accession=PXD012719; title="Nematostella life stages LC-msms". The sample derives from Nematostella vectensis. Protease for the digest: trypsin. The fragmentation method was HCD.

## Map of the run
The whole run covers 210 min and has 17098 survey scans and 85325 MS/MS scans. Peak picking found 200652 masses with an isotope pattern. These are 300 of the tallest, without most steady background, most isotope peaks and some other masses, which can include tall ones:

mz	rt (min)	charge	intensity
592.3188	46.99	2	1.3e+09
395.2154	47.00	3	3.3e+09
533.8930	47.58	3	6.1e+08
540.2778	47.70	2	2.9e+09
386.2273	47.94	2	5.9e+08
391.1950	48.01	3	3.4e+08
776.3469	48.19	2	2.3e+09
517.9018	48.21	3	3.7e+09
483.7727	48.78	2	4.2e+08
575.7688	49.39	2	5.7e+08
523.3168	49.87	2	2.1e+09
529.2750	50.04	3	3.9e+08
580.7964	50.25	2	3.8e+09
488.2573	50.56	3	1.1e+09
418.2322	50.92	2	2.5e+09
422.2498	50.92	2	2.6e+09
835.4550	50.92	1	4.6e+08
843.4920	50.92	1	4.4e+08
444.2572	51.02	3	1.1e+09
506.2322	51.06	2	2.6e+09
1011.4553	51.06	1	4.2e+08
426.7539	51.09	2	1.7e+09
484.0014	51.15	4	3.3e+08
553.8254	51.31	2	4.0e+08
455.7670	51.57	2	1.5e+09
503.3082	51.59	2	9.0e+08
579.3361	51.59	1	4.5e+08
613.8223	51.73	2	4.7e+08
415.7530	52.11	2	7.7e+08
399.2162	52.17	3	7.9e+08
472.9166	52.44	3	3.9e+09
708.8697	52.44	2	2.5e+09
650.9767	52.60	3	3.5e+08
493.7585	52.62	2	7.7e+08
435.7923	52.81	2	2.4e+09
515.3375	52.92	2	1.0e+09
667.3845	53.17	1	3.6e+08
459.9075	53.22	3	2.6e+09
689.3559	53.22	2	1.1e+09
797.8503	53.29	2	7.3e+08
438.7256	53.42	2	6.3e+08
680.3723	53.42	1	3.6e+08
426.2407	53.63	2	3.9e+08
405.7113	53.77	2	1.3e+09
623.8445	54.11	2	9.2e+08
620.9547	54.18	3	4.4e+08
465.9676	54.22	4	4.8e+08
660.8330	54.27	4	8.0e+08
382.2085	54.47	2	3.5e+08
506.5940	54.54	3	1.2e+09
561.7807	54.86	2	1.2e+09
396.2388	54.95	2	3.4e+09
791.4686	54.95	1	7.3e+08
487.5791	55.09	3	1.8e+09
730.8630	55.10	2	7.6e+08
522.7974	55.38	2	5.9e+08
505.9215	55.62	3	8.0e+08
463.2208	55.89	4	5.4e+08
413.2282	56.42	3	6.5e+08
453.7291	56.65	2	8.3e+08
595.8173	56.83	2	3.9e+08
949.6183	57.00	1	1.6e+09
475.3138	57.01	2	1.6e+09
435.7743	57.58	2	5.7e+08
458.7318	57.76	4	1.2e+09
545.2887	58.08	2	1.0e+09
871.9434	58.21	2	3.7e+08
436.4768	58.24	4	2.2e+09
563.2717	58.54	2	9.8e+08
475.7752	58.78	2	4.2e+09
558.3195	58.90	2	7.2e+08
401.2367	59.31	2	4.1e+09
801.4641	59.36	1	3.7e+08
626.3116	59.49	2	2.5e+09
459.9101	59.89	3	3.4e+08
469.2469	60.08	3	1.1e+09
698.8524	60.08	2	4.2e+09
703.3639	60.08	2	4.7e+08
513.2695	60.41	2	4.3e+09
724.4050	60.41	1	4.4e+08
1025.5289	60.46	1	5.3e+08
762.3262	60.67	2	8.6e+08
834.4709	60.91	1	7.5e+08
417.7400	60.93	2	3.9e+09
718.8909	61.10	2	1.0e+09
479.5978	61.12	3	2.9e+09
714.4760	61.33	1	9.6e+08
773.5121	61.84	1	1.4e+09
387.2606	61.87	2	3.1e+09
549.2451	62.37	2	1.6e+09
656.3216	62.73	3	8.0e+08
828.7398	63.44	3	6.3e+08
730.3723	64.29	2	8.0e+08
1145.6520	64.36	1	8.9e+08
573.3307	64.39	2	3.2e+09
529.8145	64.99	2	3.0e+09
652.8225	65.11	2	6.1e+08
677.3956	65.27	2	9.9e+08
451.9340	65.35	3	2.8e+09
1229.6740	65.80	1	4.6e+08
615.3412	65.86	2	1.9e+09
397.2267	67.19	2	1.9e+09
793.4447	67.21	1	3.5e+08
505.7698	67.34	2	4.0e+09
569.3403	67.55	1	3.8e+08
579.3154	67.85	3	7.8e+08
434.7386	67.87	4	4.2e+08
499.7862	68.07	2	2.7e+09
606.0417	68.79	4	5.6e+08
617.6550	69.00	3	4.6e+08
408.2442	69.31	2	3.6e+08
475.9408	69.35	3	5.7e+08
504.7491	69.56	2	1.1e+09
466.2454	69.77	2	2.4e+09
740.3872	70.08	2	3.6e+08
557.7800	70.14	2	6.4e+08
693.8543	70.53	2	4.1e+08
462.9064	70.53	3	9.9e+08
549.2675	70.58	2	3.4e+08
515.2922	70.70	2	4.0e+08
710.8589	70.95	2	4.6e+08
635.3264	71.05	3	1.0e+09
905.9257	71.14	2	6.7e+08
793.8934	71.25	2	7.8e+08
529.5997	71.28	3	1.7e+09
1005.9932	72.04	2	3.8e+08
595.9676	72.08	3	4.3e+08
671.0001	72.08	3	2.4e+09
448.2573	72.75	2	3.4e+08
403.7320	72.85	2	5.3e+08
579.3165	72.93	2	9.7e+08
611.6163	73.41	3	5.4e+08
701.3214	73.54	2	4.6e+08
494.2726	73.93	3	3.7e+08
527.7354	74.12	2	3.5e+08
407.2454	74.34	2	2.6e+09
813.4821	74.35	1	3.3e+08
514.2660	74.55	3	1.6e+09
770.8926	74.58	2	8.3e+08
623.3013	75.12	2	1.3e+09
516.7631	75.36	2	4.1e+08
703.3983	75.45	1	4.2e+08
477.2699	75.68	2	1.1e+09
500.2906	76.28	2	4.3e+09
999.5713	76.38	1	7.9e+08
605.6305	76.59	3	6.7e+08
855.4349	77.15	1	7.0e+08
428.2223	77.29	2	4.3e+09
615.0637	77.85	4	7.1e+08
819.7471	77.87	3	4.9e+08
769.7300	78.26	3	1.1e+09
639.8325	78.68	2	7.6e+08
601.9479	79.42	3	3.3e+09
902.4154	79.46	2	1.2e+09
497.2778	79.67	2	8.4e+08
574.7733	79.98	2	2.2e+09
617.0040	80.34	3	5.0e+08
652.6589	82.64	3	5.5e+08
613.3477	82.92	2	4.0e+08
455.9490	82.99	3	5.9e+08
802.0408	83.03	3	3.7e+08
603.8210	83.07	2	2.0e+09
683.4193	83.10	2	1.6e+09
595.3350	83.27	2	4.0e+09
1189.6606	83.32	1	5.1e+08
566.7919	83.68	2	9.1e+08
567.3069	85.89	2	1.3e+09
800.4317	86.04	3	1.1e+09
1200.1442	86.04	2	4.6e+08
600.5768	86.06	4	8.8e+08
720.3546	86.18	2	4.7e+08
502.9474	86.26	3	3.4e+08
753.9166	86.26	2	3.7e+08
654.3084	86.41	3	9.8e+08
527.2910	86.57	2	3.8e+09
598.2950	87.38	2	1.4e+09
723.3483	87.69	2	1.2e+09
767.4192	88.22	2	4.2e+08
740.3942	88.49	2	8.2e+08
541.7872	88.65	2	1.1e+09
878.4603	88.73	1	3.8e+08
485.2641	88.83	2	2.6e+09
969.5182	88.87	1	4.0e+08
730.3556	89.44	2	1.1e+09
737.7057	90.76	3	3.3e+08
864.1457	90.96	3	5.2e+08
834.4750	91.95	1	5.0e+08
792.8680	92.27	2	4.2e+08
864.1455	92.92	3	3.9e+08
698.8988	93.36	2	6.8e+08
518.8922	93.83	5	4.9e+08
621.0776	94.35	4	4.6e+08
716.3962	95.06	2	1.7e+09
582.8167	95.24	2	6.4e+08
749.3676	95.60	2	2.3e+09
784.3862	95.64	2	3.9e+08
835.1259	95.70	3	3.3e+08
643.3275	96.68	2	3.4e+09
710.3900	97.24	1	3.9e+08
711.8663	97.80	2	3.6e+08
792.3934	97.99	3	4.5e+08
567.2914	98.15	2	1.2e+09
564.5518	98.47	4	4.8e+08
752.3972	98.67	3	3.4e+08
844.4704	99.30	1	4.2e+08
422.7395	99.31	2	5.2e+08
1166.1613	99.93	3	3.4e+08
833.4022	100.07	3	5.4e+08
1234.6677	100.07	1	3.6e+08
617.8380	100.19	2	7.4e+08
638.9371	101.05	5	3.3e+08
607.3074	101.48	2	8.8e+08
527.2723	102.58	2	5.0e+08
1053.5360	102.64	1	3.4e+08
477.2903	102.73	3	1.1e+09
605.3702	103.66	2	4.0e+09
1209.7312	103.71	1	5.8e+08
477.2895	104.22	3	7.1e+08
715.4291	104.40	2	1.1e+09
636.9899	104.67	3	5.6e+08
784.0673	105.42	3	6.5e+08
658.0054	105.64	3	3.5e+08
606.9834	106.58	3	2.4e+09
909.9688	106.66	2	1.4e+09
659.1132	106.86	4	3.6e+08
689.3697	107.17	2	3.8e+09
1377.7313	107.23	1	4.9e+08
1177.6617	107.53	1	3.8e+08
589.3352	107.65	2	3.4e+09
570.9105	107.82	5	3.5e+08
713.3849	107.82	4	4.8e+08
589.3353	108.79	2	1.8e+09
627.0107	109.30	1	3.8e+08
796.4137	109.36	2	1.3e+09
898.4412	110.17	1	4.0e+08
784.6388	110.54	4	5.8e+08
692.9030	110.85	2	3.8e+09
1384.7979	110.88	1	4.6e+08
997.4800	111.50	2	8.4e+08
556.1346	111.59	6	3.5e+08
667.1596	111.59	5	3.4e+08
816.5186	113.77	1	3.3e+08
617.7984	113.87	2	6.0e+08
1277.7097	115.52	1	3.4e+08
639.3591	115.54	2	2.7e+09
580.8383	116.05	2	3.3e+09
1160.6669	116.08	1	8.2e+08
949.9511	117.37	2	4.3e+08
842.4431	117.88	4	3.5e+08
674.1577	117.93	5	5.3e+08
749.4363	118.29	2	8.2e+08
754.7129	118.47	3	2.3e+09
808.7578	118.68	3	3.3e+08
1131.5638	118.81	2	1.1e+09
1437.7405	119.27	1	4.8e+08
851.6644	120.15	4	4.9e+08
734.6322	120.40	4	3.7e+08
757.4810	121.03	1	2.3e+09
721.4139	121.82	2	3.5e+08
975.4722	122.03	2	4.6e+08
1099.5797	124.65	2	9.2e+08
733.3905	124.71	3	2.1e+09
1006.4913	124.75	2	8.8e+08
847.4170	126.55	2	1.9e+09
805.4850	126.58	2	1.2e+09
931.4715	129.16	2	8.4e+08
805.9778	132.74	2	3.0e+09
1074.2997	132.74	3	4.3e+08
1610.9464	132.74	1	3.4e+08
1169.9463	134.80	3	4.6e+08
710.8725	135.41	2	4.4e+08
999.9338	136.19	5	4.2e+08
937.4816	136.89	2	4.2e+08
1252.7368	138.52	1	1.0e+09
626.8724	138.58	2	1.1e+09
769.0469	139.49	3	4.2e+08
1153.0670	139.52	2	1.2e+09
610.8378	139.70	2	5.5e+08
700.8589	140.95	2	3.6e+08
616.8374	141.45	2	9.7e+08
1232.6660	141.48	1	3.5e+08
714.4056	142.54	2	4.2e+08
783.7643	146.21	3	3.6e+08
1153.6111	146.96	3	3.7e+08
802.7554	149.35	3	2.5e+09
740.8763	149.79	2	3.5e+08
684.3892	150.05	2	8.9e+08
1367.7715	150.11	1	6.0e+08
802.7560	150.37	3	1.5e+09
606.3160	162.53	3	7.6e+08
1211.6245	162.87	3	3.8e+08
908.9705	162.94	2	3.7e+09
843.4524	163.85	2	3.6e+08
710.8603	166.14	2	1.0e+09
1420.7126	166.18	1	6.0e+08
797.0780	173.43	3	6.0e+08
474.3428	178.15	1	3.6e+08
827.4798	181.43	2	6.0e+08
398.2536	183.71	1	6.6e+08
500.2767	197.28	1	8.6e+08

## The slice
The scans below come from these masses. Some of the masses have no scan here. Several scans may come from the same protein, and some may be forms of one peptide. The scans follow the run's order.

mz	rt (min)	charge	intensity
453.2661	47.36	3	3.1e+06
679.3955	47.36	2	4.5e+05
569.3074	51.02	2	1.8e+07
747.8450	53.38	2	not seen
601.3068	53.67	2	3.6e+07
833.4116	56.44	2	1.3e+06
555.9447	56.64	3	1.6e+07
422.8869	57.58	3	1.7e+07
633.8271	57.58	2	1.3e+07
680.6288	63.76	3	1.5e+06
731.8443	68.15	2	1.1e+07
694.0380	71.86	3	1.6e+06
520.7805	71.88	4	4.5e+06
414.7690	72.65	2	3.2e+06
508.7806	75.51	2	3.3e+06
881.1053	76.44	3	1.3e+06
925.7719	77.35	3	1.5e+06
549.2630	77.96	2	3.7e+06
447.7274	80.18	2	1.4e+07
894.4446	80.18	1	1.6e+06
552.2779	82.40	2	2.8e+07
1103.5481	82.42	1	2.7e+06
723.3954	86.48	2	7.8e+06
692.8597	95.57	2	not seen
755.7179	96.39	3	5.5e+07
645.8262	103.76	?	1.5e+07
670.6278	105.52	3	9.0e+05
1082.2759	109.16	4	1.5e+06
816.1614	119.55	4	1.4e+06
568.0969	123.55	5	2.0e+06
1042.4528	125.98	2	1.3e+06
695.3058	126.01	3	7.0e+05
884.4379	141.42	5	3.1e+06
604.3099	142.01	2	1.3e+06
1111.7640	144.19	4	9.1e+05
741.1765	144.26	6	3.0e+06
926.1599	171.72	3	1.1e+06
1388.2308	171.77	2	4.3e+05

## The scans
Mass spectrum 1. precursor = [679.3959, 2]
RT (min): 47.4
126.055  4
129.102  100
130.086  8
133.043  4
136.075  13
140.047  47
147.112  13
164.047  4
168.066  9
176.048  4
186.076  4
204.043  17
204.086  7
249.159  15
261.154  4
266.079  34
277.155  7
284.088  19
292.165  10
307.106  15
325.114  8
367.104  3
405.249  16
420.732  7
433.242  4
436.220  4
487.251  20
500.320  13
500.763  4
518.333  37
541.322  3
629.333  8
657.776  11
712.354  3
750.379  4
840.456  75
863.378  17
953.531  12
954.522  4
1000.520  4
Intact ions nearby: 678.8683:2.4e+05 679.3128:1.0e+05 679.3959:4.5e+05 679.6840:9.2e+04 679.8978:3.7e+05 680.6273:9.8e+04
Peak annotations: 129.102 y1-H2O | 130.086 y1-NH3 | 136.075 imm. Y | 147.112 y1 | 249.159 a2 | 261.154 y2 | 277.155 b2 | 292.165 int. YK | 405.249 b3 | 420.732 y8(2+) | 487.251 y4 | 500.320 b4-H2O | 518.333 b4 | 541.322 y10(2+) | 840.456 y8 | 953.531 y9
Candidate peptides:
1. IYKIPAGKPENK 99%
From: Inorganic pyrophosphatase (NEMVEDRAFT_v1g191879, A7SNY2)

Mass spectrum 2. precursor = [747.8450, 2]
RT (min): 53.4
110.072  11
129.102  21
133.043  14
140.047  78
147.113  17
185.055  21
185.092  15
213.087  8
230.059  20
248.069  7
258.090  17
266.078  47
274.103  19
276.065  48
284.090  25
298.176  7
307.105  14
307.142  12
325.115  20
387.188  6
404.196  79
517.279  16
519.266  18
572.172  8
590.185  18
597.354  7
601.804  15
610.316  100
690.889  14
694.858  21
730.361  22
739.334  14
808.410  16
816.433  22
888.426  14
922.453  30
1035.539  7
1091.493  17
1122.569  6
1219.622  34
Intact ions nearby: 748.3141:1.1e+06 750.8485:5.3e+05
Peak annotations: 110.072 imm. H | 129.102 y1-H2O | 133.043 a1 | 147.113 y1 | 185.092 int. PS | 213.087 int. DP | 248.069 a2 | 258.090 int. PC[Carbamidomethyl] | 276.065 b2 | 298.176 int. PSI | 307.142 y2 | 404.196 y3 | 517.279 y4 | 601.804 y11-NH3(2+) | 610.316 y11(2+) | 739.334 precursor-NH3(2+) | 808.410 y7 | 922.453 y8 | 1035.539 y9 | 1091.493 b10 | 1122.569 y10 | 1219.622 y11
Candidate peptides:
1. C[Carbamidomethyl]DPSINGPHLPC[Carbamidomethyl]K 99%
From: FZ domain-containing protein (NEMVEDRAFT_v1g243916, A7SA89)

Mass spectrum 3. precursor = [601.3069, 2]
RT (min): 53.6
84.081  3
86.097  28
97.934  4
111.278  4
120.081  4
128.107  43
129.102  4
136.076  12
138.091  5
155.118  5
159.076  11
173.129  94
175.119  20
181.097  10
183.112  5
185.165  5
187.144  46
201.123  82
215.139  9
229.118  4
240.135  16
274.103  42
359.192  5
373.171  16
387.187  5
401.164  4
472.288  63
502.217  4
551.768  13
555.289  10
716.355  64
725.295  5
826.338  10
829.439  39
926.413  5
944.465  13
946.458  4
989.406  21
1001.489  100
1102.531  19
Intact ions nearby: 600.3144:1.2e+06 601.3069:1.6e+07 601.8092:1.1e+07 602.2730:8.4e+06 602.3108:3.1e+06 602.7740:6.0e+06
Peak annotations: 86.097 imm. L/I | 159.076 int. TG | 173.129 a2 | 175.119 y1 | 183.112 b2-H2O | 201.123 b2 | 229.118 int. DL | 240.135 b3-H2O | 274.103 int. TGD | 373.171 b4 | 387.187 int. TGDL | 401.164 int. GDLD | 472.288 y4 | 551.768 y10(2+) | 716.355 y6 | 829.439 y7 | 944.465 y8 | 1001.489 y9 | 1102.531 y10
Candidate peptides:
1. VTGDLDEPTVR 99%
From: Peptidase metallopeptidase domain-containing protein (NEMVEDRAFT_v1g164094, A7RY78)

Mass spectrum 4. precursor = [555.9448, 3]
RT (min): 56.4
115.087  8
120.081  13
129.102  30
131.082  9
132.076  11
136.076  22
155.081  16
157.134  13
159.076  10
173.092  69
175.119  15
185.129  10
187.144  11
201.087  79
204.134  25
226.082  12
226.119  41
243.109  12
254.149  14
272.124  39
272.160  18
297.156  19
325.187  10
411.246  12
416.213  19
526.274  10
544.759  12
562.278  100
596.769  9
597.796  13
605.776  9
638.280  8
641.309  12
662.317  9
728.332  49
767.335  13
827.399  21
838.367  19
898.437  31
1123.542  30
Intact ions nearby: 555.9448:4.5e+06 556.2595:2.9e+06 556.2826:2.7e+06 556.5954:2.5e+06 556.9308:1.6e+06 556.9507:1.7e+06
Peak annotations: 131.082 int. SA-CO | 157.134 int. AL-CO | 159.076 int. SA | 173.092 a2 | 175.119 y1 | 185.129 int. AL | 201.087 b2 | 226.119 int. PQ | 254.149 int. ALS-H2O | 272.124 b3 | 272.160 int. ALS | 297.156 int. APQ | 411.246 y3 | 526.274 y4 | 562.278 y10(2+) | 597.796 y11(2+) | 728.332 y6 | 827.399 y7 | 898.437 y8 | 1123.542 y10
Candidate peptides:
1. AEALSAPQAVSDDVHR 99%
From: Inorganic pyrophosphatase (NEMVEDRAFT_v1g191879, A7SNY2)

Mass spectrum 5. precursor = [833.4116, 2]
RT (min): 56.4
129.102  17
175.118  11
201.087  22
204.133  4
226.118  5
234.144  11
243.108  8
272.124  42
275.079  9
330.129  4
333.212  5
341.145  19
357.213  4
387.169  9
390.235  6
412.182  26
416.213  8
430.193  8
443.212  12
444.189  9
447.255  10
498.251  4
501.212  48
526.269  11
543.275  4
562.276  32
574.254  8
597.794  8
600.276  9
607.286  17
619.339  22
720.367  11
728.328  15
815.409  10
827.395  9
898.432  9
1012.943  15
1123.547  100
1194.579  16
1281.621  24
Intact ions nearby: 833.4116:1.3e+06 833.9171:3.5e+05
The same neutral mass as scan 4, in a different charge state and at about the same time. Shared peaks include scan 4's y1, y4, y6, y7, y8, y10, y10(2+) and y11(2+).
Peak annotations: 175.118 y1 | 201.087 b2 | 226.118 int. PQ | 272.124 b3 | 330.129 int. DDV | 526.269 y4 | 543.275 b6 | 562.276 y10(2+) | 597.794 y11(2+) | 728.328 y6 | 827.395 y7 | 898.432 y8 | 1123.547 y10 | 1194.579 y11 | 1281.621 y12
Candidate peptides:
1. AEALSAPQAVSDDVHR 99%
From: Inorganic pyrophosphatase (NEMVEDRAFT_v1g191879, A7SNY2)

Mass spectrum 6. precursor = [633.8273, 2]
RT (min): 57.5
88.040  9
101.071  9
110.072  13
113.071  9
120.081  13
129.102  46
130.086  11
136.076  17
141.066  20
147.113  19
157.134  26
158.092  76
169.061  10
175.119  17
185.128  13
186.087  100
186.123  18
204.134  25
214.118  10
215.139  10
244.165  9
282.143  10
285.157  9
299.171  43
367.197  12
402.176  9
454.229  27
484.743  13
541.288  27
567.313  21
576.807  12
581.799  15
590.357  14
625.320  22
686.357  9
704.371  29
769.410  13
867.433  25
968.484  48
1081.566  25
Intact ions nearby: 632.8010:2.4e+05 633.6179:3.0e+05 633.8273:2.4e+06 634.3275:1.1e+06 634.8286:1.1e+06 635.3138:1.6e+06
Peak annotations: 110.072 imm. H | 129.102 y1-H2O | 130.086 y1-NH3 | 136.076 imm. Y | 147.113 y1 | 157.134 int. AL-CO | 158.092 a2 | 169.061 b2-NH3 | 185.128 int. AL | 186.087 b2 | 186.123 y2-H2O | 204.134 y2 | 215.139 int. LT | 282.143 b3-NH3 | 299.171 b3 | 367.197 y3 | 402.176 int. TYH | 454.229 y4 | 484.743 y8(2+) | 541.288 y9(2+) | 567.313 y5 | 576.807 y10(2+) | 625.320 precursor-NH3(2+) | 686.357 y6-H2O | 704.371 y6 | 867.433 y7 | 968.484 y8 | 1081.566 y9
Candidate peptides:
1. NALTYHLSYGK 99%
From: Peptidase metallopeptidase domain-containing protein (NEMVEDRAFT_v1g164094, A7RY78)

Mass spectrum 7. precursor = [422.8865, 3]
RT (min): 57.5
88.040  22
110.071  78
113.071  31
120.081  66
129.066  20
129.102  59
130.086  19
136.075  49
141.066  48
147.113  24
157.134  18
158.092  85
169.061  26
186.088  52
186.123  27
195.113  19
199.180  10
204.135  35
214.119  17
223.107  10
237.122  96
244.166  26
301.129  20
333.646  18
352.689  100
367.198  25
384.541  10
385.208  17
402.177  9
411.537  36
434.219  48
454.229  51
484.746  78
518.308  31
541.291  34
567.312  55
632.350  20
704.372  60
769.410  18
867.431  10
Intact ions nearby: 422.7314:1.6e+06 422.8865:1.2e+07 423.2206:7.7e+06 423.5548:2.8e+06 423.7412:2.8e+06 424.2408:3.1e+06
Same neutral mass as scan 6, at another charge and at about the same time. Shared peaks include scan 6's y2, y3, y4, y5, y6, y7, y8(2+) and y9(2+).
Peak annotations: 110.071 imm. H | 129.102 y1-H2O | 130.086 y1-NH3 | 136.075 imm. Y | 147.113 y1 | 158.092 a2 | 169.061 b2-NH3 | 186.088 b2 | 186.123 y2-H2O | 204.135 y2 | 301.129 int. YH | 352.689 y6(2+) | 367.198 y3 | 402.177 int. TYH | 434.219 y7(2+) | 454.229 y4 | 484.746 y8(2+) | 541.291 y9(2+) | 567.312 y5 | 704.372 y6 | 867.431 y7
Candidate peptides:
1. NALTYHLSYGK 99%
From: Peptidase metallopeptidase domain-containing protein (NEMVEDRAFT_v1g164094, A7RY78)

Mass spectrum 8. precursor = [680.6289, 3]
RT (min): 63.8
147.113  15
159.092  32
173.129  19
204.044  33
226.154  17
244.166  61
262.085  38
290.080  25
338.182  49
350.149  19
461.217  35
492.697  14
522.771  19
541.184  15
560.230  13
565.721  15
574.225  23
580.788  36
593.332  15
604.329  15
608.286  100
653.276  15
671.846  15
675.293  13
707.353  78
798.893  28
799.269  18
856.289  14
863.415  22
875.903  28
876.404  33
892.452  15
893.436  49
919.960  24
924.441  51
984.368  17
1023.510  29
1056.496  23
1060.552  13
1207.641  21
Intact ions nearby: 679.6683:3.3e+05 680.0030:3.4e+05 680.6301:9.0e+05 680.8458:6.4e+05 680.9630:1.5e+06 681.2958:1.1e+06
Peak annotations: 147.113 y1 | 159.092 imm. W | 226.154 y2-H2O | 244.166 y2 | 262.085 a2 | 290.080 b2 | 350.149 int. YW | 461.217 y4 | 492.697 b9(2+) | 541.184 b5 | 574.225 b10(2+) | 608.286 y5 | 707.353 y6 | 799.269 b7 | 856.289 b8 | 875.903 y15(2+) | 876.404 y7-NH3 | 893.436 y7 | 1056.496 y8
Candidate peptides:
1. C[Carbamidomethyl]EGGHEEGKYWVFGC[Carbamidomethyl]PK 75%

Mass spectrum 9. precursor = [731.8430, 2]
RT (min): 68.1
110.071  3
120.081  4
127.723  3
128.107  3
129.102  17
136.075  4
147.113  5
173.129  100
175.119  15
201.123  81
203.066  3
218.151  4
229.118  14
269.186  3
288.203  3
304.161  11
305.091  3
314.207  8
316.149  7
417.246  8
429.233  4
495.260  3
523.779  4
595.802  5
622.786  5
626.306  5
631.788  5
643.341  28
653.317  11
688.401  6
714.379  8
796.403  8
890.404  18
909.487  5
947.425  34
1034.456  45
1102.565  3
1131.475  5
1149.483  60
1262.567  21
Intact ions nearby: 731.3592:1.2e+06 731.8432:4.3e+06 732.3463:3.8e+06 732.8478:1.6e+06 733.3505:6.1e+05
Peak annotations: 173.129 a2 | 175.119 y1 | 201.123 b2 | 203.066 int. DS | 229.118 int. ID | 304.161 y2 | 305.091 int. SGC[Carbamidomethyl] | 314.207 b3 | 316.149 int. IDS | 417.246 y3 | 429.233 b4 | 622.786 y11-H2O(2+) | 631.788 y11(2+) | 643.341 y5 | 890.404 y7 | 947.425 y8 | 1034.456 y9 | 1131.475 y10-H2O | 1149.483 y10 | 1262.567 y11
Candidate peptides:
1. SIIDSGC[Carbamidomethyl]SPEIER 99%
From: FZ domain-containing protein (NEMVEDRAFT_v1g243916, A7SA89)

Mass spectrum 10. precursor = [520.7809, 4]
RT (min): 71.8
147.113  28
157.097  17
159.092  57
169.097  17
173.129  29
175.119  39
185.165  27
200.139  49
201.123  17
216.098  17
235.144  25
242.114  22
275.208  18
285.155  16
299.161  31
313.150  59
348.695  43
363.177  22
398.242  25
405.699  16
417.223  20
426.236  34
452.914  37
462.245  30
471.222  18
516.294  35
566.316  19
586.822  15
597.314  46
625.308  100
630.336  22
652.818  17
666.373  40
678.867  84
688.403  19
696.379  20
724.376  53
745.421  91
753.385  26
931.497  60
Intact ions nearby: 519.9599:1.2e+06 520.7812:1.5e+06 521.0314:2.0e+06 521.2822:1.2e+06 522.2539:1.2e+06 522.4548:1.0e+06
Peak annotations: 147.113 y1 | 159.092 imm. W | 216.098 int. SGA | 242.114 int. PSG | 275.208 y2 | 313.150 int. PSGA | 363.177 b4 | 426.236 int. PSGAL | 452.914 y13(3+) | 462.245 b5 | 586.822 y11(2+) | 597.314 a6 | 625.308 b6 | 630.336 y12(2+) | 678.867 y13(2+) | 688.403 y6 | 696.379 a7 | 724.376 b7 | 745.421 y7 | 931.497 y8
Candidate peptides:
1. GPHAVYVPSGALWGGENIKK 99%
From: Aspartate dehydrogenase domain-containing protein (NEMVEDRAFT_v1g166591, A7S563)

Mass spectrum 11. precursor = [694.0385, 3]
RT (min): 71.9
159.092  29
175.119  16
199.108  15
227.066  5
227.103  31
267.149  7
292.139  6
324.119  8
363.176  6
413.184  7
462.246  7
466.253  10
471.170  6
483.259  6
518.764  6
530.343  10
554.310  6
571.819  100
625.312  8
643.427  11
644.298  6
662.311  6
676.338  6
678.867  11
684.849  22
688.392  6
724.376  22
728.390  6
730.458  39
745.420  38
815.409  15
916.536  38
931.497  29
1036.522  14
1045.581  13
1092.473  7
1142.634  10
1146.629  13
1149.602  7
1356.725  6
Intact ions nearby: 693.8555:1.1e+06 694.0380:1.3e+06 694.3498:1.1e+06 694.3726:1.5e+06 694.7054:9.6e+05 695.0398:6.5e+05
The same neutral mass as scan 10, in a different charge state and at about the same time. The peaks in common include scan 10's b4, b5, b6, b7, y6, y7, y8 and y13(2+).
Peak annotations: 159.092 imm. W | 292.139 b3 | 363.176 b4 | 462.246 b5 | 466.253 y8(2+) | 518.764 b11(2+) | 625.312 b6 | 678.867 y13(2+) | 688.392 y6 | 724.376 b7 | 745.420 y7 | 931.497 y8 | 1036.522 b11 | 1149.602 b12 | 1356.725 y13
Candidate peptides:
1. GPHAVYVPSGALWGGENIKK 90%
From: Aspartate dehydrogenase domain-containing protein (NEMVEDRAFT_v1g166591, A7S563)
Likely interfering peptide: EDPEWSLNIKR (2+), giving 175.119 y1 | 471.170 b4 | 530.343 y4 | 643.427 y5 | 730.458 y6 | 916.536 y7 | 1045.581 y8 | 1142.634 y9

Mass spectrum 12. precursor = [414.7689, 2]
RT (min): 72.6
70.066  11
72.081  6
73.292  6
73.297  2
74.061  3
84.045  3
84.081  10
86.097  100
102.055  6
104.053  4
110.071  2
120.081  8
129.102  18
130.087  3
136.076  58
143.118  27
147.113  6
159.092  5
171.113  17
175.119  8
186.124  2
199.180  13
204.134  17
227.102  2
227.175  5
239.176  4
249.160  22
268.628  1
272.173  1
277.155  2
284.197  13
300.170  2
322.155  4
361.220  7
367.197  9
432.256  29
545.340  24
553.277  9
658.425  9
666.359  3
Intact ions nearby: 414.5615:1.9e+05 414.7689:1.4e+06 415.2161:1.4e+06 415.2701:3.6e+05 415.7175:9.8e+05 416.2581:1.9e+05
Peak annotations: 72.081 imm. V | 86.097 imm. L/I | 143.118 a2 | 171.113 b2 | 175.119 y1 | 199.180 int. LL-CO | 227.175 int. LL | 284.197 b3 | 361.220 y3 | 432.256 y4 | 545.340 y5 | 658.425 y6
Candidate peptides:
1. GLLLASVR 98%
From: 3-methyl-2-oxobutanoate dehydrogenase (2-methylpropanoyl-transferring) (NEMVEDRAFT_v1g222088, A7T476)

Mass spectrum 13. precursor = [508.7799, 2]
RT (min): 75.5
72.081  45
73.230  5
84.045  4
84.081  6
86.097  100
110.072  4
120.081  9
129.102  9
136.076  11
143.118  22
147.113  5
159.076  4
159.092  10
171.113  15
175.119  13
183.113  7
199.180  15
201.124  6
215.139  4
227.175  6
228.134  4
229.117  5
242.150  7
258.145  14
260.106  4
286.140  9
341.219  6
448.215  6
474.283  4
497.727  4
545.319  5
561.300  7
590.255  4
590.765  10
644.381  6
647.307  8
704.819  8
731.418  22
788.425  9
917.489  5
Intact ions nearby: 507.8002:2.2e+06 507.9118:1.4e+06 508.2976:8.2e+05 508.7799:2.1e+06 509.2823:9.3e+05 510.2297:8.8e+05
Peak annotations: 72.081 imm. V | 84.045 imm. E-H2O | 86.097 imm. L/I | 175.119 y1 | 260.106 b2 | 286.140 int. GEV | 644.381 y6 | 917.489 y8
Candidate peptides:
1. VC[Carbamidomethyl]LGEVLAR 65%
2. EDKVAWLR 10%
From: Cytochrome P450 (NEMVEDRAFT_v1g238893, A7RK94), if the peptide is right

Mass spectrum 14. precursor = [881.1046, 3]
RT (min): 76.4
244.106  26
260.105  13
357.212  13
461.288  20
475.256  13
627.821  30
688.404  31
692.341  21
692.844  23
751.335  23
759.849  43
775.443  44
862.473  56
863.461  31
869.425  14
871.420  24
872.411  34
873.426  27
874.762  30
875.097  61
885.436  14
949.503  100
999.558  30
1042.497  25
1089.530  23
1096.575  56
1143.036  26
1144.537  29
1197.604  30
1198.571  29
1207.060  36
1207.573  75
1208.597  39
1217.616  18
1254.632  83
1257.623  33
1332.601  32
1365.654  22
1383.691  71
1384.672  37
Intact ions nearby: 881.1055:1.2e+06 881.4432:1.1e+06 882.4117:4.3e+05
Peak annotations: 357.212 b3 | 692.844 y13(2+) | 863.461 y8 | 875.097 precursor-H2O(3+) | 885.436 b8 | 1042.497 y19(2+) | 1143.036 y21(2+) | 1144.537 b10 | 1198.571 y22-H2O(2+) | 1207.573 y22(2+) | 1257.623 b11 | 1384.672 y13
Candidate peptides:
1. VKENSAQQMQIEGTFSSSGETVKR 40%

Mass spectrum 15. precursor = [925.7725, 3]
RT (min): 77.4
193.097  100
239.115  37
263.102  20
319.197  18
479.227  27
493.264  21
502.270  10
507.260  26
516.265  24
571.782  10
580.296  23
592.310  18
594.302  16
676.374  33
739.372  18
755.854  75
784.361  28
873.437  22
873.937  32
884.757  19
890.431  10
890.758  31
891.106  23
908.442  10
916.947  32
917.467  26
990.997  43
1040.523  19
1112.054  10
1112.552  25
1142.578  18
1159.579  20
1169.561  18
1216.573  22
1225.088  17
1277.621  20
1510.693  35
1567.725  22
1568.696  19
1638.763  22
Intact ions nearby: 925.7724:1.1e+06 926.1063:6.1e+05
Peak annotations: no ion series assigned
Candidate peptides: unknown

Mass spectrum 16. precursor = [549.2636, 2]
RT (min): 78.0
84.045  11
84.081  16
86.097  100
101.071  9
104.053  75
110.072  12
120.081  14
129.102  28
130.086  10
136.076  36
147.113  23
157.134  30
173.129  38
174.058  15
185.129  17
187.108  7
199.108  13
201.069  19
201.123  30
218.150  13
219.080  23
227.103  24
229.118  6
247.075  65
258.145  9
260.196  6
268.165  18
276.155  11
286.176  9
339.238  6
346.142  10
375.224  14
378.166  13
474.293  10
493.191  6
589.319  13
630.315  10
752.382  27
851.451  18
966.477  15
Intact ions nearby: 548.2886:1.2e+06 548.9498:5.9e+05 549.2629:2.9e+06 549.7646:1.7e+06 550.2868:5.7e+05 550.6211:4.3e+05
Peak annotations: no ion series assigned
Candidate peptides: no reliable match

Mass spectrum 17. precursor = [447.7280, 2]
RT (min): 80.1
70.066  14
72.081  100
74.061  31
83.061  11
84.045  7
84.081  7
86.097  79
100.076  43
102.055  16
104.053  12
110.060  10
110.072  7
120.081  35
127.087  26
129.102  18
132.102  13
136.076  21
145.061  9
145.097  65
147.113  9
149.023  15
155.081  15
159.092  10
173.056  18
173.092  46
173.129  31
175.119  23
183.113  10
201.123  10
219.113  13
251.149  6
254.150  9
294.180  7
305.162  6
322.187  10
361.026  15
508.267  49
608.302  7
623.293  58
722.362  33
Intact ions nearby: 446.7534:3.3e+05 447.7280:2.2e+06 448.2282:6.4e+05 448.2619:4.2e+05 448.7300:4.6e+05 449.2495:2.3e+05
Peak annotations: 72.081 imm. V | 74.061 imm. T | 120.081 imm. F | 145.097 a2 | 155.081 b2-H2O | 159.092 imm. W | 173.092 b2 | 173.129 int. TV-CO | 175.119 y1 | 183.113 int. TV-H2O | 201.123 int. TV | 254.150 b3-H2O | 305.162 y2-NH3 | 322.187 y2 | 508.267 y3 | 623.293 y4 | 722.362 y5
Candidate peptides:
1. ATVDWFR 99%
From: Inorganic pyrophosphatase (NEMVEDRAFT_v1g191879, A7SNY2)

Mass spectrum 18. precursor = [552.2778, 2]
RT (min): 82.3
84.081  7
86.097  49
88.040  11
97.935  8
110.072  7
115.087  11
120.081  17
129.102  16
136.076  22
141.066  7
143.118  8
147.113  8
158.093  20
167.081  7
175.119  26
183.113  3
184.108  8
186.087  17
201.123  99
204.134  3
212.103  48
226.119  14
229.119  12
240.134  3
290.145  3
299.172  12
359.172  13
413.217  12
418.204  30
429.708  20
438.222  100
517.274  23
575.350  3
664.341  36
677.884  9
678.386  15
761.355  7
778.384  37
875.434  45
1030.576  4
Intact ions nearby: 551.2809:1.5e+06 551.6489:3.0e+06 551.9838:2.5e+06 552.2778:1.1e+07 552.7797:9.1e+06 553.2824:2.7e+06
Peak annotations: 86.097 imm. L/I | 88.040 a1 | 120.081 imm. F | 158.093 y1-NH3 | 175.119 y1 | 184.108 int. PN-CO | 201.123 a2 | 212.103 int. PN | 229.119 b2 | 290.145 y2 | 359.172 int. PNF | 418.204 y3 | 429.708 y7-NH3(2+) | 438.222 y7(2+) | 517.274 y4 | 664.341 y5 | 761.355 y6-NH3 | 778.384 y6 | 875.434 y7
Candidate peptides:
1. DLPNFVQDR 99%
From: Peptidase metallopeptidase domain-containing protein (NEMVEDRAFT_v1g164094, A7RY78)

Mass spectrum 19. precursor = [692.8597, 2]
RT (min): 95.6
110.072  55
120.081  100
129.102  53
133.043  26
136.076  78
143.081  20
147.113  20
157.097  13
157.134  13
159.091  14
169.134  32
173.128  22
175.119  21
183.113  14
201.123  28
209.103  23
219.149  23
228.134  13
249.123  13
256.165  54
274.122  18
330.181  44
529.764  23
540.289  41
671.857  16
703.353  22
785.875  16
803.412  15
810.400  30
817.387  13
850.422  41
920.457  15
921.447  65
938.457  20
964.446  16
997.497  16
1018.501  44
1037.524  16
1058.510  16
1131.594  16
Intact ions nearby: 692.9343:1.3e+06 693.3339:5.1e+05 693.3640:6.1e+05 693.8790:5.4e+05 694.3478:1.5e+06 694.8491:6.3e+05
Peak annotations: 110.072 imm. H | 120.081 imm. F | 136.076 imm. Y | 143.081 b1 | 175.119 y1 | 209.103 int. AH | 256.165 b2 | 529.764 y9(2+) | 540.289 y5 | 703.353 y6 | 850.422 y7 | 1058.510 y9
Candidate peptides:
1. [Carbamyl]-VLAHAFYPPNGR 85%
From: Peptidase metallopeptidase domain-containing protein (NEMVEDRAFT_v1g164094, A7RY78)

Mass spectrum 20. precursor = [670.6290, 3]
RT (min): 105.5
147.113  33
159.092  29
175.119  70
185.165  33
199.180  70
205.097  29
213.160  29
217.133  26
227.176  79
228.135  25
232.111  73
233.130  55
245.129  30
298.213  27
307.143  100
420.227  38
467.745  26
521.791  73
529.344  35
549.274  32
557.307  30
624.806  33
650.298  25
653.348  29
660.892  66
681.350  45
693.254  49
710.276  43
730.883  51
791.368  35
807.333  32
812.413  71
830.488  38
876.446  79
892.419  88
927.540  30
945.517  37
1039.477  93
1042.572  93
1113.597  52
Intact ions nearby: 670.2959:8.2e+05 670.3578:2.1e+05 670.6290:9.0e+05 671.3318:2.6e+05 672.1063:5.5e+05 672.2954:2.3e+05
Peak annotations: 147.113 y1 | 205.097 b2 | 307.143 y2 | 420.227 y3 | 549.274 y4 | 650.298 y10(2+) | 693.254 b6-NH3 | 710.276 b6 | 791.368 y6 | 807.333 b7 | 892.419 y7 | 1039.477 y8
Candidate peptides:
1. FGFEDNPYFTNQEIC[Carbamidomethyl]K via the M+1 peak 99%
From: Protein SET (NEMVEDRAFT_v1g163440, A7RW70)

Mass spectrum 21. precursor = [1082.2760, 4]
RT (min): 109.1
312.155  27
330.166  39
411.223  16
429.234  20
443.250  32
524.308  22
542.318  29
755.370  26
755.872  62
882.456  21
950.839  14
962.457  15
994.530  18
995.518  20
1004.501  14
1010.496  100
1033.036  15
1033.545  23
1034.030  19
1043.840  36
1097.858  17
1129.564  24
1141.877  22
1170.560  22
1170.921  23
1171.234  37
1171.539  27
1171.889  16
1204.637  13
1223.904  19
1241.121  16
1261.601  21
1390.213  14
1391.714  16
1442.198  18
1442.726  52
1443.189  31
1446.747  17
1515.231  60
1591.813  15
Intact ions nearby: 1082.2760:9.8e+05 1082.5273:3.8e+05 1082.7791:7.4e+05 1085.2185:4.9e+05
Peak annotations: 312.155 b3-H2O | 330.166 b3 | 429.234 int. SELV | 443.250 b4 | 524.308 b5-H2O | 542.318 b5 | 994.530 y16(2+) | 1010.496 y24(3+) | 1097.858 y26(3+) | 1170.560 y28(3+) | 1223.904 y29(3+) | 1261.601 y30(3+) | 1515.231 y24(2+)
Candidate peptides:
1. LSELVLC[Carbamidomethyl]SMYVPQC[Carbamidomethyl]QDEHFPKPVLPC[Carbamidomethyl]RPVC[Carbamidomethyl]YQFVK via the M+2 peak 60%
From: FZ domain-containing protein (NEMVEDRAFT_v1g243916, A7SA89), if the peptide is right

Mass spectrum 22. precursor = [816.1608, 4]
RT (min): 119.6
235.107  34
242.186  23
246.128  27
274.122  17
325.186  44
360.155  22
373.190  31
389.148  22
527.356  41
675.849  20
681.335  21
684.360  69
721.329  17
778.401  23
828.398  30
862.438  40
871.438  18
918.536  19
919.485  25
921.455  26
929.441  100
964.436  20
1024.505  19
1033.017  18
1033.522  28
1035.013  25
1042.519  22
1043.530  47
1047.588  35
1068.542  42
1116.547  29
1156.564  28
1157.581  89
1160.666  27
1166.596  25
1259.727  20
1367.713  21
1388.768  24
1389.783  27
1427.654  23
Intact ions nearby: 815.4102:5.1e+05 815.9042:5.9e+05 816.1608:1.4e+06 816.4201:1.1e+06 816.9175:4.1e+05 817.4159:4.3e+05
Peak annotations: 242.186 y2-H2O | 373.190 b3 | 389.148 int. C[Carbamidomethyl]ID | 527.356 y5 | 862.438 y15(2+) | 929.441 b8 | 1024.505 y18-NH3(2+) | 1033.017 y18(2+) | 1033.522 y18(2+)+i | 1068.542 y19(2+) | 1166.596 y21(2+)
Candidate peptides:
1. VIC[Carbamidomethyl]IDVNDPVANNLNDIDDVEKHMPGLIK via the M+1 peak 60%
From: Inorganic pyrophosphatase (NEMVEDRAFT_v1g191879, A7SNY2), if the peptide is right

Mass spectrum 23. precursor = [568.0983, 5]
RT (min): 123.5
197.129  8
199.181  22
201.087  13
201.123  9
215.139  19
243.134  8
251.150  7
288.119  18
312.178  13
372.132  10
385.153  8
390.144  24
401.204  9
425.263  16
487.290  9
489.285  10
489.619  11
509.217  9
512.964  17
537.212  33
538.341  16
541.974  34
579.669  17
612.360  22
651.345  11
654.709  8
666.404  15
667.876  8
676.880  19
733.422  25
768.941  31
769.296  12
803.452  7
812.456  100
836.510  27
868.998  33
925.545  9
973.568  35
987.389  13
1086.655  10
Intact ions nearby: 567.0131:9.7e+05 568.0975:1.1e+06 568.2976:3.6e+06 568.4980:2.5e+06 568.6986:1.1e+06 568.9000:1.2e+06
Peak annotations: 201.087 int. AE | 201.123 int. IS | 215.139 int. EI-CO | 243.134 int. EI | 251.150 int. HL | 288.119 int. SAE | 312.178 y2 | 372.132 b3-H2O | 390.144 b3 | 401.204 int. SAEI | 425.263 y3 | 487.290 y8(2+) | 489.285 y12(3+) | 489.619 y12(3+)+i | 509.217 a4 | 512.964 y13(3+) | 537.212 b4 | 538.341 y4 | 541.974 y14(3+) | 579.669 y15(3+) | 612.360 y10(2+) | 666.404 y5 | 667.876 y11-H2O(2+) | 676.880 y11(2+) | 733.422 y12(2+) | 768.941 y13(2+) | 769.296 b6-H2O | 803.452 y14-H2O(2+) | 812.456 y14(2+) | 836.510 y7 | 868.998 y15(2+) | 925.545 y16(2+) | 973.568 y8 | 987.389 b8 | 1086.655 y9
Candidate peptides:
1. C[Carbamidomethyl]TQFYSAEIISALEHLHGLQIIHR 99%
From: non-specific serine/threonine protein kinase (NEMVEDRAFT_v1g84740, A7RKQ3)

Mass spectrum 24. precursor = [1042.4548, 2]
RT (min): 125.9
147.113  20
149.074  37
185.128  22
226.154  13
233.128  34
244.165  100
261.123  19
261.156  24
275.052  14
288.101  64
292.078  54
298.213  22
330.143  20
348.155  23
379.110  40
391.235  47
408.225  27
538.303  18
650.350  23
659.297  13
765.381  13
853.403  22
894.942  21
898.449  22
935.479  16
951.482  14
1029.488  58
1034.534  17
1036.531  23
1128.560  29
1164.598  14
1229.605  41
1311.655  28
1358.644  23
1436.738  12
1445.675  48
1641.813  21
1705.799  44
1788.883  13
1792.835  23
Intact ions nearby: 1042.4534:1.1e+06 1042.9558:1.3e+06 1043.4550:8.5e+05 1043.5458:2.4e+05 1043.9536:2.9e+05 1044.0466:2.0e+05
Peak annotations: 147.113 y1 | 226.154 y2-H2O | 233.128 int. PY-CO | 244.165 y2 | 261.123 int. PY | 292.078 b2 | 330.143 int. SPY-H2O | 348.155 int. SPY | 379.110 b3 | 391.235 y3 | 538.303 y4 | 853.403 y14(2+) | 898.449 y7 | 1029.488 y8 | 1128.560 y9 | 1229.605 y10 | 1358.644 y11 | 1445.675 y12 | 1705.799 y14 | 1792.835 y15
Candidate peptides:
1. MC[Carbamidomethyl]SPYSETVMC[Carbamidomethyl]SLFFPK 99%
From: FZ domain-containing protein (NEMVEDRAFT_v1g243916, A7SA89)

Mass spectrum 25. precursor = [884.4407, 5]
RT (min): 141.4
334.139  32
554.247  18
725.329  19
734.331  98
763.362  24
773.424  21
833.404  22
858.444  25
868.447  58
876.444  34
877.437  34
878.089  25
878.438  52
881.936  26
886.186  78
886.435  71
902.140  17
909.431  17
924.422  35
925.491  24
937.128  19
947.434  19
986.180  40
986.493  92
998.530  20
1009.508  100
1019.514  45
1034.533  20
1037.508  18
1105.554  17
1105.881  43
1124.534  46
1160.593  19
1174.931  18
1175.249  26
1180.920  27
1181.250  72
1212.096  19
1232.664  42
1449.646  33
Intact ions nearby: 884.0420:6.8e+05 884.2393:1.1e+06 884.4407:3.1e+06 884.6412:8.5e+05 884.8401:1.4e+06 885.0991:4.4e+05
Peak annotations: 334.139 int. GFE | 763.362 b7 | 858.444 b8-H2O | 868.447 y14(2+) | 876.444 b8 | 937.128 y23(3+) | 1009.508 y8 | 1105.554 y28(3+) | 1105.881 y28(3+)+i | 1124.534 y9 | 1180.920 y30(3+) | 1181.250 y30(3+)+i
Candidate peptides:
1. STLQGFEIPEGTTVFANLWSLHHDPTVWKDPFTFNLDR via the M+2 peak 55%
2. STLQGFEIPEGTTVFAN[Deamidated]LWSLHHDPTVWKDPFTFNLDR via the M+1 peak 5%
From: Cytochrome P450 (NEMVEDRAFT_v1g238893, A7RK94), if the peptide is right

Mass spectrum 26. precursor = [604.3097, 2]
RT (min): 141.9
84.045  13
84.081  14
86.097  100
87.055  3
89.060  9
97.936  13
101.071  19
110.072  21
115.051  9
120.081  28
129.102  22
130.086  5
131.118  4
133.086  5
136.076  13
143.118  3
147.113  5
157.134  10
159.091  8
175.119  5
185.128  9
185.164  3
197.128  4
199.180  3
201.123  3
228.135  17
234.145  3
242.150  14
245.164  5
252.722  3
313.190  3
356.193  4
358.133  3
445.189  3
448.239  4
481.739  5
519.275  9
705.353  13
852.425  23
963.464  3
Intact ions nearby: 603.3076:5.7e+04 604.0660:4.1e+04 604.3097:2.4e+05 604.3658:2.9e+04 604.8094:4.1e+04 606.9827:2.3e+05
Peak annotations: 84.045 imm. Q-NH3 | 84.081 imm. K-NH3 | 86.097 imm. L/I | 87.055 a1 | 101.071 imm. Q | 115.051 b1 | 120.081 imm. F | 129.102 y1-H2O | 130.086 y1-NH3 | 147.113 y1 | 159.091 imm. W | 228.135 b2 | 234.145 y2 | 242.150 int. LQ | 356.193 b3 | 448.239 y4 | 481.739 y8-H2O(2+) | 519.275 y5 | 705.353 y6 | 852.425 y7 | 963.464 y8-NH3
Candidate peptides:
1. [Carbamyl]-ALQFWADVSK 85%
From: Peptidase metallopeptidase domain-containing protein (NEMVEDRAFT_v1g164094, A7RY78)

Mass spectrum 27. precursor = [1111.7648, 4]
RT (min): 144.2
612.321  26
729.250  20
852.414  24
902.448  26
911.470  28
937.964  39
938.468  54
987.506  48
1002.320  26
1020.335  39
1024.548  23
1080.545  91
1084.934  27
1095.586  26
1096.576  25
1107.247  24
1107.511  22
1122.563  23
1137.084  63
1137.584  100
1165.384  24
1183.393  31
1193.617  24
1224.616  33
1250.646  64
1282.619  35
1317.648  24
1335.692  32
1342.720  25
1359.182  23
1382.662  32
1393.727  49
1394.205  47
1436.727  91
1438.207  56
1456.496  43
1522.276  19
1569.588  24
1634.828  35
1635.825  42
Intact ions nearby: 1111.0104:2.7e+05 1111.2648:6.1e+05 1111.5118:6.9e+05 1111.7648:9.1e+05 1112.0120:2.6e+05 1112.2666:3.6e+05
Peak annotations: 612.321 y5 | 902.448 y16(2+) | 911.470 y8 | 937.964 y17(2+) | 938.468 y17(2+)+i | 987.506 y18(2+) | 1002.320 b8-H2O | 1020.335 b8 | 1024.548 y9 | 1080.545 y19(2+) | 1084.934 b19(2+) | 1095.586 y10 | 1137.084 y20(2+) | 1137.584 y20(2+)+i | 1165.384 b9-H2O | 1183.393 b9 | 1193.617 y21(2+) | 1250.646 y22(2+) | 1335.692 y24(2+) | 1436.727 y13 | 1456.496 b12 | 1569.588 b13
Candidate peptides:
1. C[Carbamidomethyl]HFDDDETYTDGISDGINLLWVATHEFGHALGLEHSNVR via the M+3 peak 90%
From: Peptidase metallopeptidase domain-containing protein (NEMVEDRAFT_v1g164094, A7RY78)

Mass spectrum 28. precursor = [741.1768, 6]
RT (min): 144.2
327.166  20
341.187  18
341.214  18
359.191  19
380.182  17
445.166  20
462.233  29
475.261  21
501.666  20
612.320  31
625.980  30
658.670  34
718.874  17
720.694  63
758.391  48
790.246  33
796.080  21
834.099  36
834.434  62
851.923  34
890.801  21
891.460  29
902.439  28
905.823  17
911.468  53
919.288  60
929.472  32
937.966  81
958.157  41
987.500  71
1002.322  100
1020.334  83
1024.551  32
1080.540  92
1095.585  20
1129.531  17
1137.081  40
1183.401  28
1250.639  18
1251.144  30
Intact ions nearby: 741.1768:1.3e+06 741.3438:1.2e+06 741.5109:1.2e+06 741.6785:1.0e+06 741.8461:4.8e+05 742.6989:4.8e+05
Peak annotations: 445.166 b3 | 475.261 y4 | 501.666 b8-H2O(2+) | 612.320 y5 | 658.670 y18(3+) | 718.874 y13(2+) | 720.694 y19(3+) | 758.391 y20(3+) | 790.246 b6 | 796.080 y21(3+) | 834.099 y22(3+) | 834.434 y22(3+)+i | 851.923 y15(2+) | 890.801 y24(3+) | 902.439 y16(2+) | 905.823 b16-H2O(2+) | 911.468 y8 | 919.288 b7 | 937.966 y17(2+) | 958.157 y26(3+) | 987.500 y18(2+) | 1002.322 b8-H2O | 1020.334 b8 | 1024.551 y9 | 1080.540 y19(2+) | 1095.585 y10 | 1137.081 y20(2+) | 1183.401 b9 | 1250.639 y22(2+) | 1251.144 y22(2+)+i
Candidate peptides:
1. C[Carbamidomethyl]HFDDDETYTDGISDGINLLWVATHEFGHALGLEHSNVR via the M+1 peak 95%
From: Peptidase metallopeptidase domain-containing protein (NEMVEDRAFT_v1g164094, A7RY78)

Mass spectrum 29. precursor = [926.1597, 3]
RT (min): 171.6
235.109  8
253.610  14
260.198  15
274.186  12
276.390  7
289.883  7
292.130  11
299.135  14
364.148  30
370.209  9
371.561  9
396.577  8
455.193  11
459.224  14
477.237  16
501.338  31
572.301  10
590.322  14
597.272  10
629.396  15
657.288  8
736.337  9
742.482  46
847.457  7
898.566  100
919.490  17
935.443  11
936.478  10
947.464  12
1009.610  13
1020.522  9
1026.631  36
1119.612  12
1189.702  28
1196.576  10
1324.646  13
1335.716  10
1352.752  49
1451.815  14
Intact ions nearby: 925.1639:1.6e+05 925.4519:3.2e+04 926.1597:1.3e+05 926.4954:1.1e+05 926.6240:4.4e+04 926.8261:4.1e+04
Peak annotations: 235.109 int. YA | 260.198 y2 | 292.130 int. YQ | 364.148 b3 | 370.209 int. LQQ | 455.193 int. YYQ | 459.224 b4-H2O | 477.237 b4 | 501.338 y4 | 572.301 b5-H2O | 590.322 b5 | 629.396 y5 | 742.482 y6 | 898.566 y8 | 1009.610 y9-NH3 | 1026.631 y9 | 1189.702 y10 | 1324.646 b12 | 1335.716 y11-NH3 | 1352.752 y11 | 1451.815 y12
Candidate peptides:
1. EYALLGNYDTALVYYQGVLQQILK via the M+1 peak 99%
From: Katanin p60 ATPase-containing subunit A1 (KATNA1, A7RMS0)

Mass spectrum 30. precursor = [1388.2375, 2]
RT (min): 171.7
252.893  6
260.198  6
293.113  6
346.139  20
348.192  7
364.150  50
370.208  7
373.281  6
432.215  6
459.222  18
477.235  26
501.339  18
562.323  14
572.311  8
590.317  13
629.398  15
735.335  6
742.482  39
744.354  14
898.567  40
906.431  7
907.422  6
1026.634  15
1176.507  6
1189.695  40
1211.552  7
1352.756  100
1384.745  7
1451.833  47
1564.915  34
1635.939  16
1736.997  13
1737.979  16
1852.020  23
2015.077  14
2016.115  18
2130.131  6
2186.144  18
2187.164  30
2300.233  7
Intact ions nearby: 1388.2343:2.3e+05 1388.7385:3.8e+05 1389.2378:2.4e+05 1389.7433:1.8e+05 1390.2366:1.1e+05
Peak annotations: 260.198 y2 | 293.113 b2 | 346.139 b3-H2O | 348.192 int. YAL | 364.150 b3 | 370.208 int. LQQ | 373.281 y3 | 459.222 b4-H2O | 477.235 b4 | 501.339 y4 | 562.323 a5 | 572.311 b5-H2O | 590.317 b5 | 629.398 y5 | 742.482 y6 | 744.354 b7-NH3 | 898.567 y8 | 906.431 b8-H2O | 907.422 b8-NH3 | 1026.634 y9 | 1189.695 y10 | 1211.552 b11 | 1352.756 y11 | 1451.833 y12 | 1564.915 y13 | 1635.939 y14 | 1736.997 y15 | 1852.020 y16 | 2015.077 y17 | 2186.144 y19 | 2187.164 y19+i
Candidate peptides:
1. EYALLGNYDTALVYYQGVLQQILK 99%
From: Katanin p60 ATPase-containing subunit A1 (KATNA1, A7RMS0)

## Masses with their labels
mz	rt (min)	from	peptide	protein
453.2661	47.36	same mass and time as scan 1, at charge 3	IYKIPAGKPENK	Inorganic pyrophosphatase (A7SNY2)
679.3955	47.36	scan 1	IYKIPAGKPENK	Inorganic pyrophosphatase (A7SNY2)
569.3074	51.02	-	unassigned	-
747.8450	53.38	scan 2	C[Carbamidomethyl]DPSINGPHLPC[Carbamidomethyl]K	FZ domain-containing protein (A7SA89)
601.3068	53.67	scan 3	VTGDLDEPTVR	Peptidase metallopeptidase domain-containing protein (A7RY78)
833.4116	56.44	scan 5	AEALSAPQAVSDDVHR	Inorganic pyrophosphatase (A7SNY2)
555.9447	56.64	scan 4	AEALSAPQAVSDDVHR	Inorganic pyrophosphatase (A7SNY2)
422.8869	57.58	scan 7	NALTYHLSYGK	Peptidase metallopeptidase domain-containing protein (A7RY78)
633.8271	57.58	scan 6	NALTYHLSYGK	Peptidase metallopeptidase domain-containing protein (A7RY78)
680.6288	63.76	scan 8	C[Carbamidomethyl]EGGHEEGKYWVFGC[Carbamidomethyl]PK (uncertain)	-
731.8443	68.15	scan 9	SIIDSGC[Carbamidomethyl]SPEIER	FZ domain-containing protein (A7SA89)
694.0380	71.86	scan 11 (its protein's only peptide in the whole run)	GPHAVYVPSGALWGGENIKK	Aspartate dehydrogenase domain-containing protein (A7S563) (rests on one peptide)
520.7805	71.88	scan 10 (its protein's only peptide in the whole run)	GPHAVYVPSGALWGGENIKK	Aspartate dehydrogenase domain-containing protein (A7S563) (rests on one peptide)
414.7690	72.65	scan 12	GLLLASVR	3-methyl-2-oxobutanoate dehydrogenase (2-methylpropanoyl-transferring) (A7T476)
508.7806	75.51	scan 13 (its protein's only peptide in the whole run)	VC[Carbamidomethyl]LGEVLAR (uncertain)	Cytochrome P450 (A7RK94), if the peptide is right (rests on one peptide)
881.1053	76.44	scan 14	VKENSAQQMQIEGTFSSSGETVKR (only a guess)	-
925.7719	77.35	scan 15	unassigned	-
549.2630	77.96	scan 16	unassigned	-
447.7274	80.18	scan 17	ATVDWFR	Inorganic pyrophosphatase (A7SNY2)
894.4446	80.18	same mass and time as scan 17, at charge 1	ATVDWFR	Inorganic pyrophosphatase (A7SNY2)
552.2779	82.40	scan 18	DLPNFVQDR	Peptidase metallopeptidase domain-containing protein (A7RY78)
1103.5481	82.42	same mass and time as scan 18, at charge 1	DLPNFVQDR	Peptidase metallopeptidase domain-containing protein (A7RY78)
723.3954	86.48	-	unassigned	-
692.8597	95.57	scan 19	[Carbamyl]-VLAHAFYPPNGR	Peptidase metallopeptidase domain-containing protein (A7RY78)
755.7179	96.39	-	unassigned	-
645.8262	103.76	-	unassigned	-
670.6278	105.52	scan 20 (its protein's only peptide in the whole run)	FGFEDNPYFTNQEIC[Carbamidomethyl]K via the M+1 peak	Protein SET (A7RW70) (rests on one peptide)
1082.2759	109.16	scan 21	LSELVLC[Carbamidomethyl]SMYVPQC[Carbamidomethyl]QDEHFPKPVLPC[Carbamidomethyl]RPVC[Carbamidomethyl]YQFVK via the M+2 peak (uncertain)	FZ domain-containing protein (A7SA89), if the peptide is right
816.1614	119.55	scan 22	VIC[Carbamidomethyl]IDVNDPVANNLNDIDDVEKHMPGLIK via the M+1 peak (uncertain)	Inorganic pyrophosphatase (A7SNY2), if the peptide is right
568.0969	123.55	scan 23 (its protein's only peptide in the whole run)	C[Carbamidomethyl]TQFYSAEIISALEHLHGLQIIHR	non-specific serine/threonine protein kinase (A7RKQ3) (rests on one peptide)
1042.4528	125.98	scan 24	MC[Carbamidomethyl]SPYSETVMC[Carbamidomethyl]SLFFPK	FZ domain-containing protein (A7SA89)
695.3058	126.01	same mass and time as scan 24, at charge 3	MC[Carbamidomethyl]SPYSETVMC[Carbamidomethyl]SLFFPK	FZ domain-containing protein (A7SA89)
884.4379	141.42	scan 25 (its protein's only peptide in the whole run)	STLQGFEIPEGTTVFANLWSLHHDPTVWKDPFTFNLDR via the M+2 peak (uncertain)	Cytochrome P450 (A7RK94), if the peptide is right (rests on one peptide)
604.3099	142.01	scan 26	[Carbamyl]-ALQFWADVSK	Peptidase metallopeptidase domain-containing protein (A7RY78)
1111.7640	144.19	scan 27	C[Carbamidomethyl]HFDDDETYTDGISDGINLLWVATHEFGHALGLEHSNVR via the M+3 peak	Peptidase metallopeptidase domain-containing protein (A7RY78)
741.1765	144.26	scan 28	C[Carbamidomethyl]HFDDDETYTDGISDGINLLWVATHEFGHALGLEHSNVR via the M+1 peak	Peptidase metallopeptidase domain-containing protein (A7RY78)
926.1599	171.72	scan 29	EYALLGNYDTALVYYQGVLQQILK via the M+1 peak	KATNA1
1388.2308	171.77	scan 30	EYALLGNYDTALVYYQGVLQQILK	KATNA1

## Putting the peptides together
- Scans 1, 4, 5 and 17: 3 peptides of Inorganic pyrophosphatase (NEMVEDRAFT_v1g191879, A7SNY2). These scans cover residues 186-204 and 268-283 of its 290 residues. Scan 22 may belong here too.
- Scans 2, 9 and 24: 3 peptides of FZ domain-containing protein (NEMVEDRAFT_v1g243916, A7SA89). These scans cover residues 71-100 and 479-491 of its 1276 residues. Scan 21 may belong here too.
- Scans 3, 6, 7, 18, 19, 26, 27 and 28: 6 peptides of Peptidase metallopeptidase domain-containing protein (NEMVEDRAFT_v1g164094, A7RY78). These scans cover residues 62-72, 103-122, 127-136 and 177-227 of its 260 residues.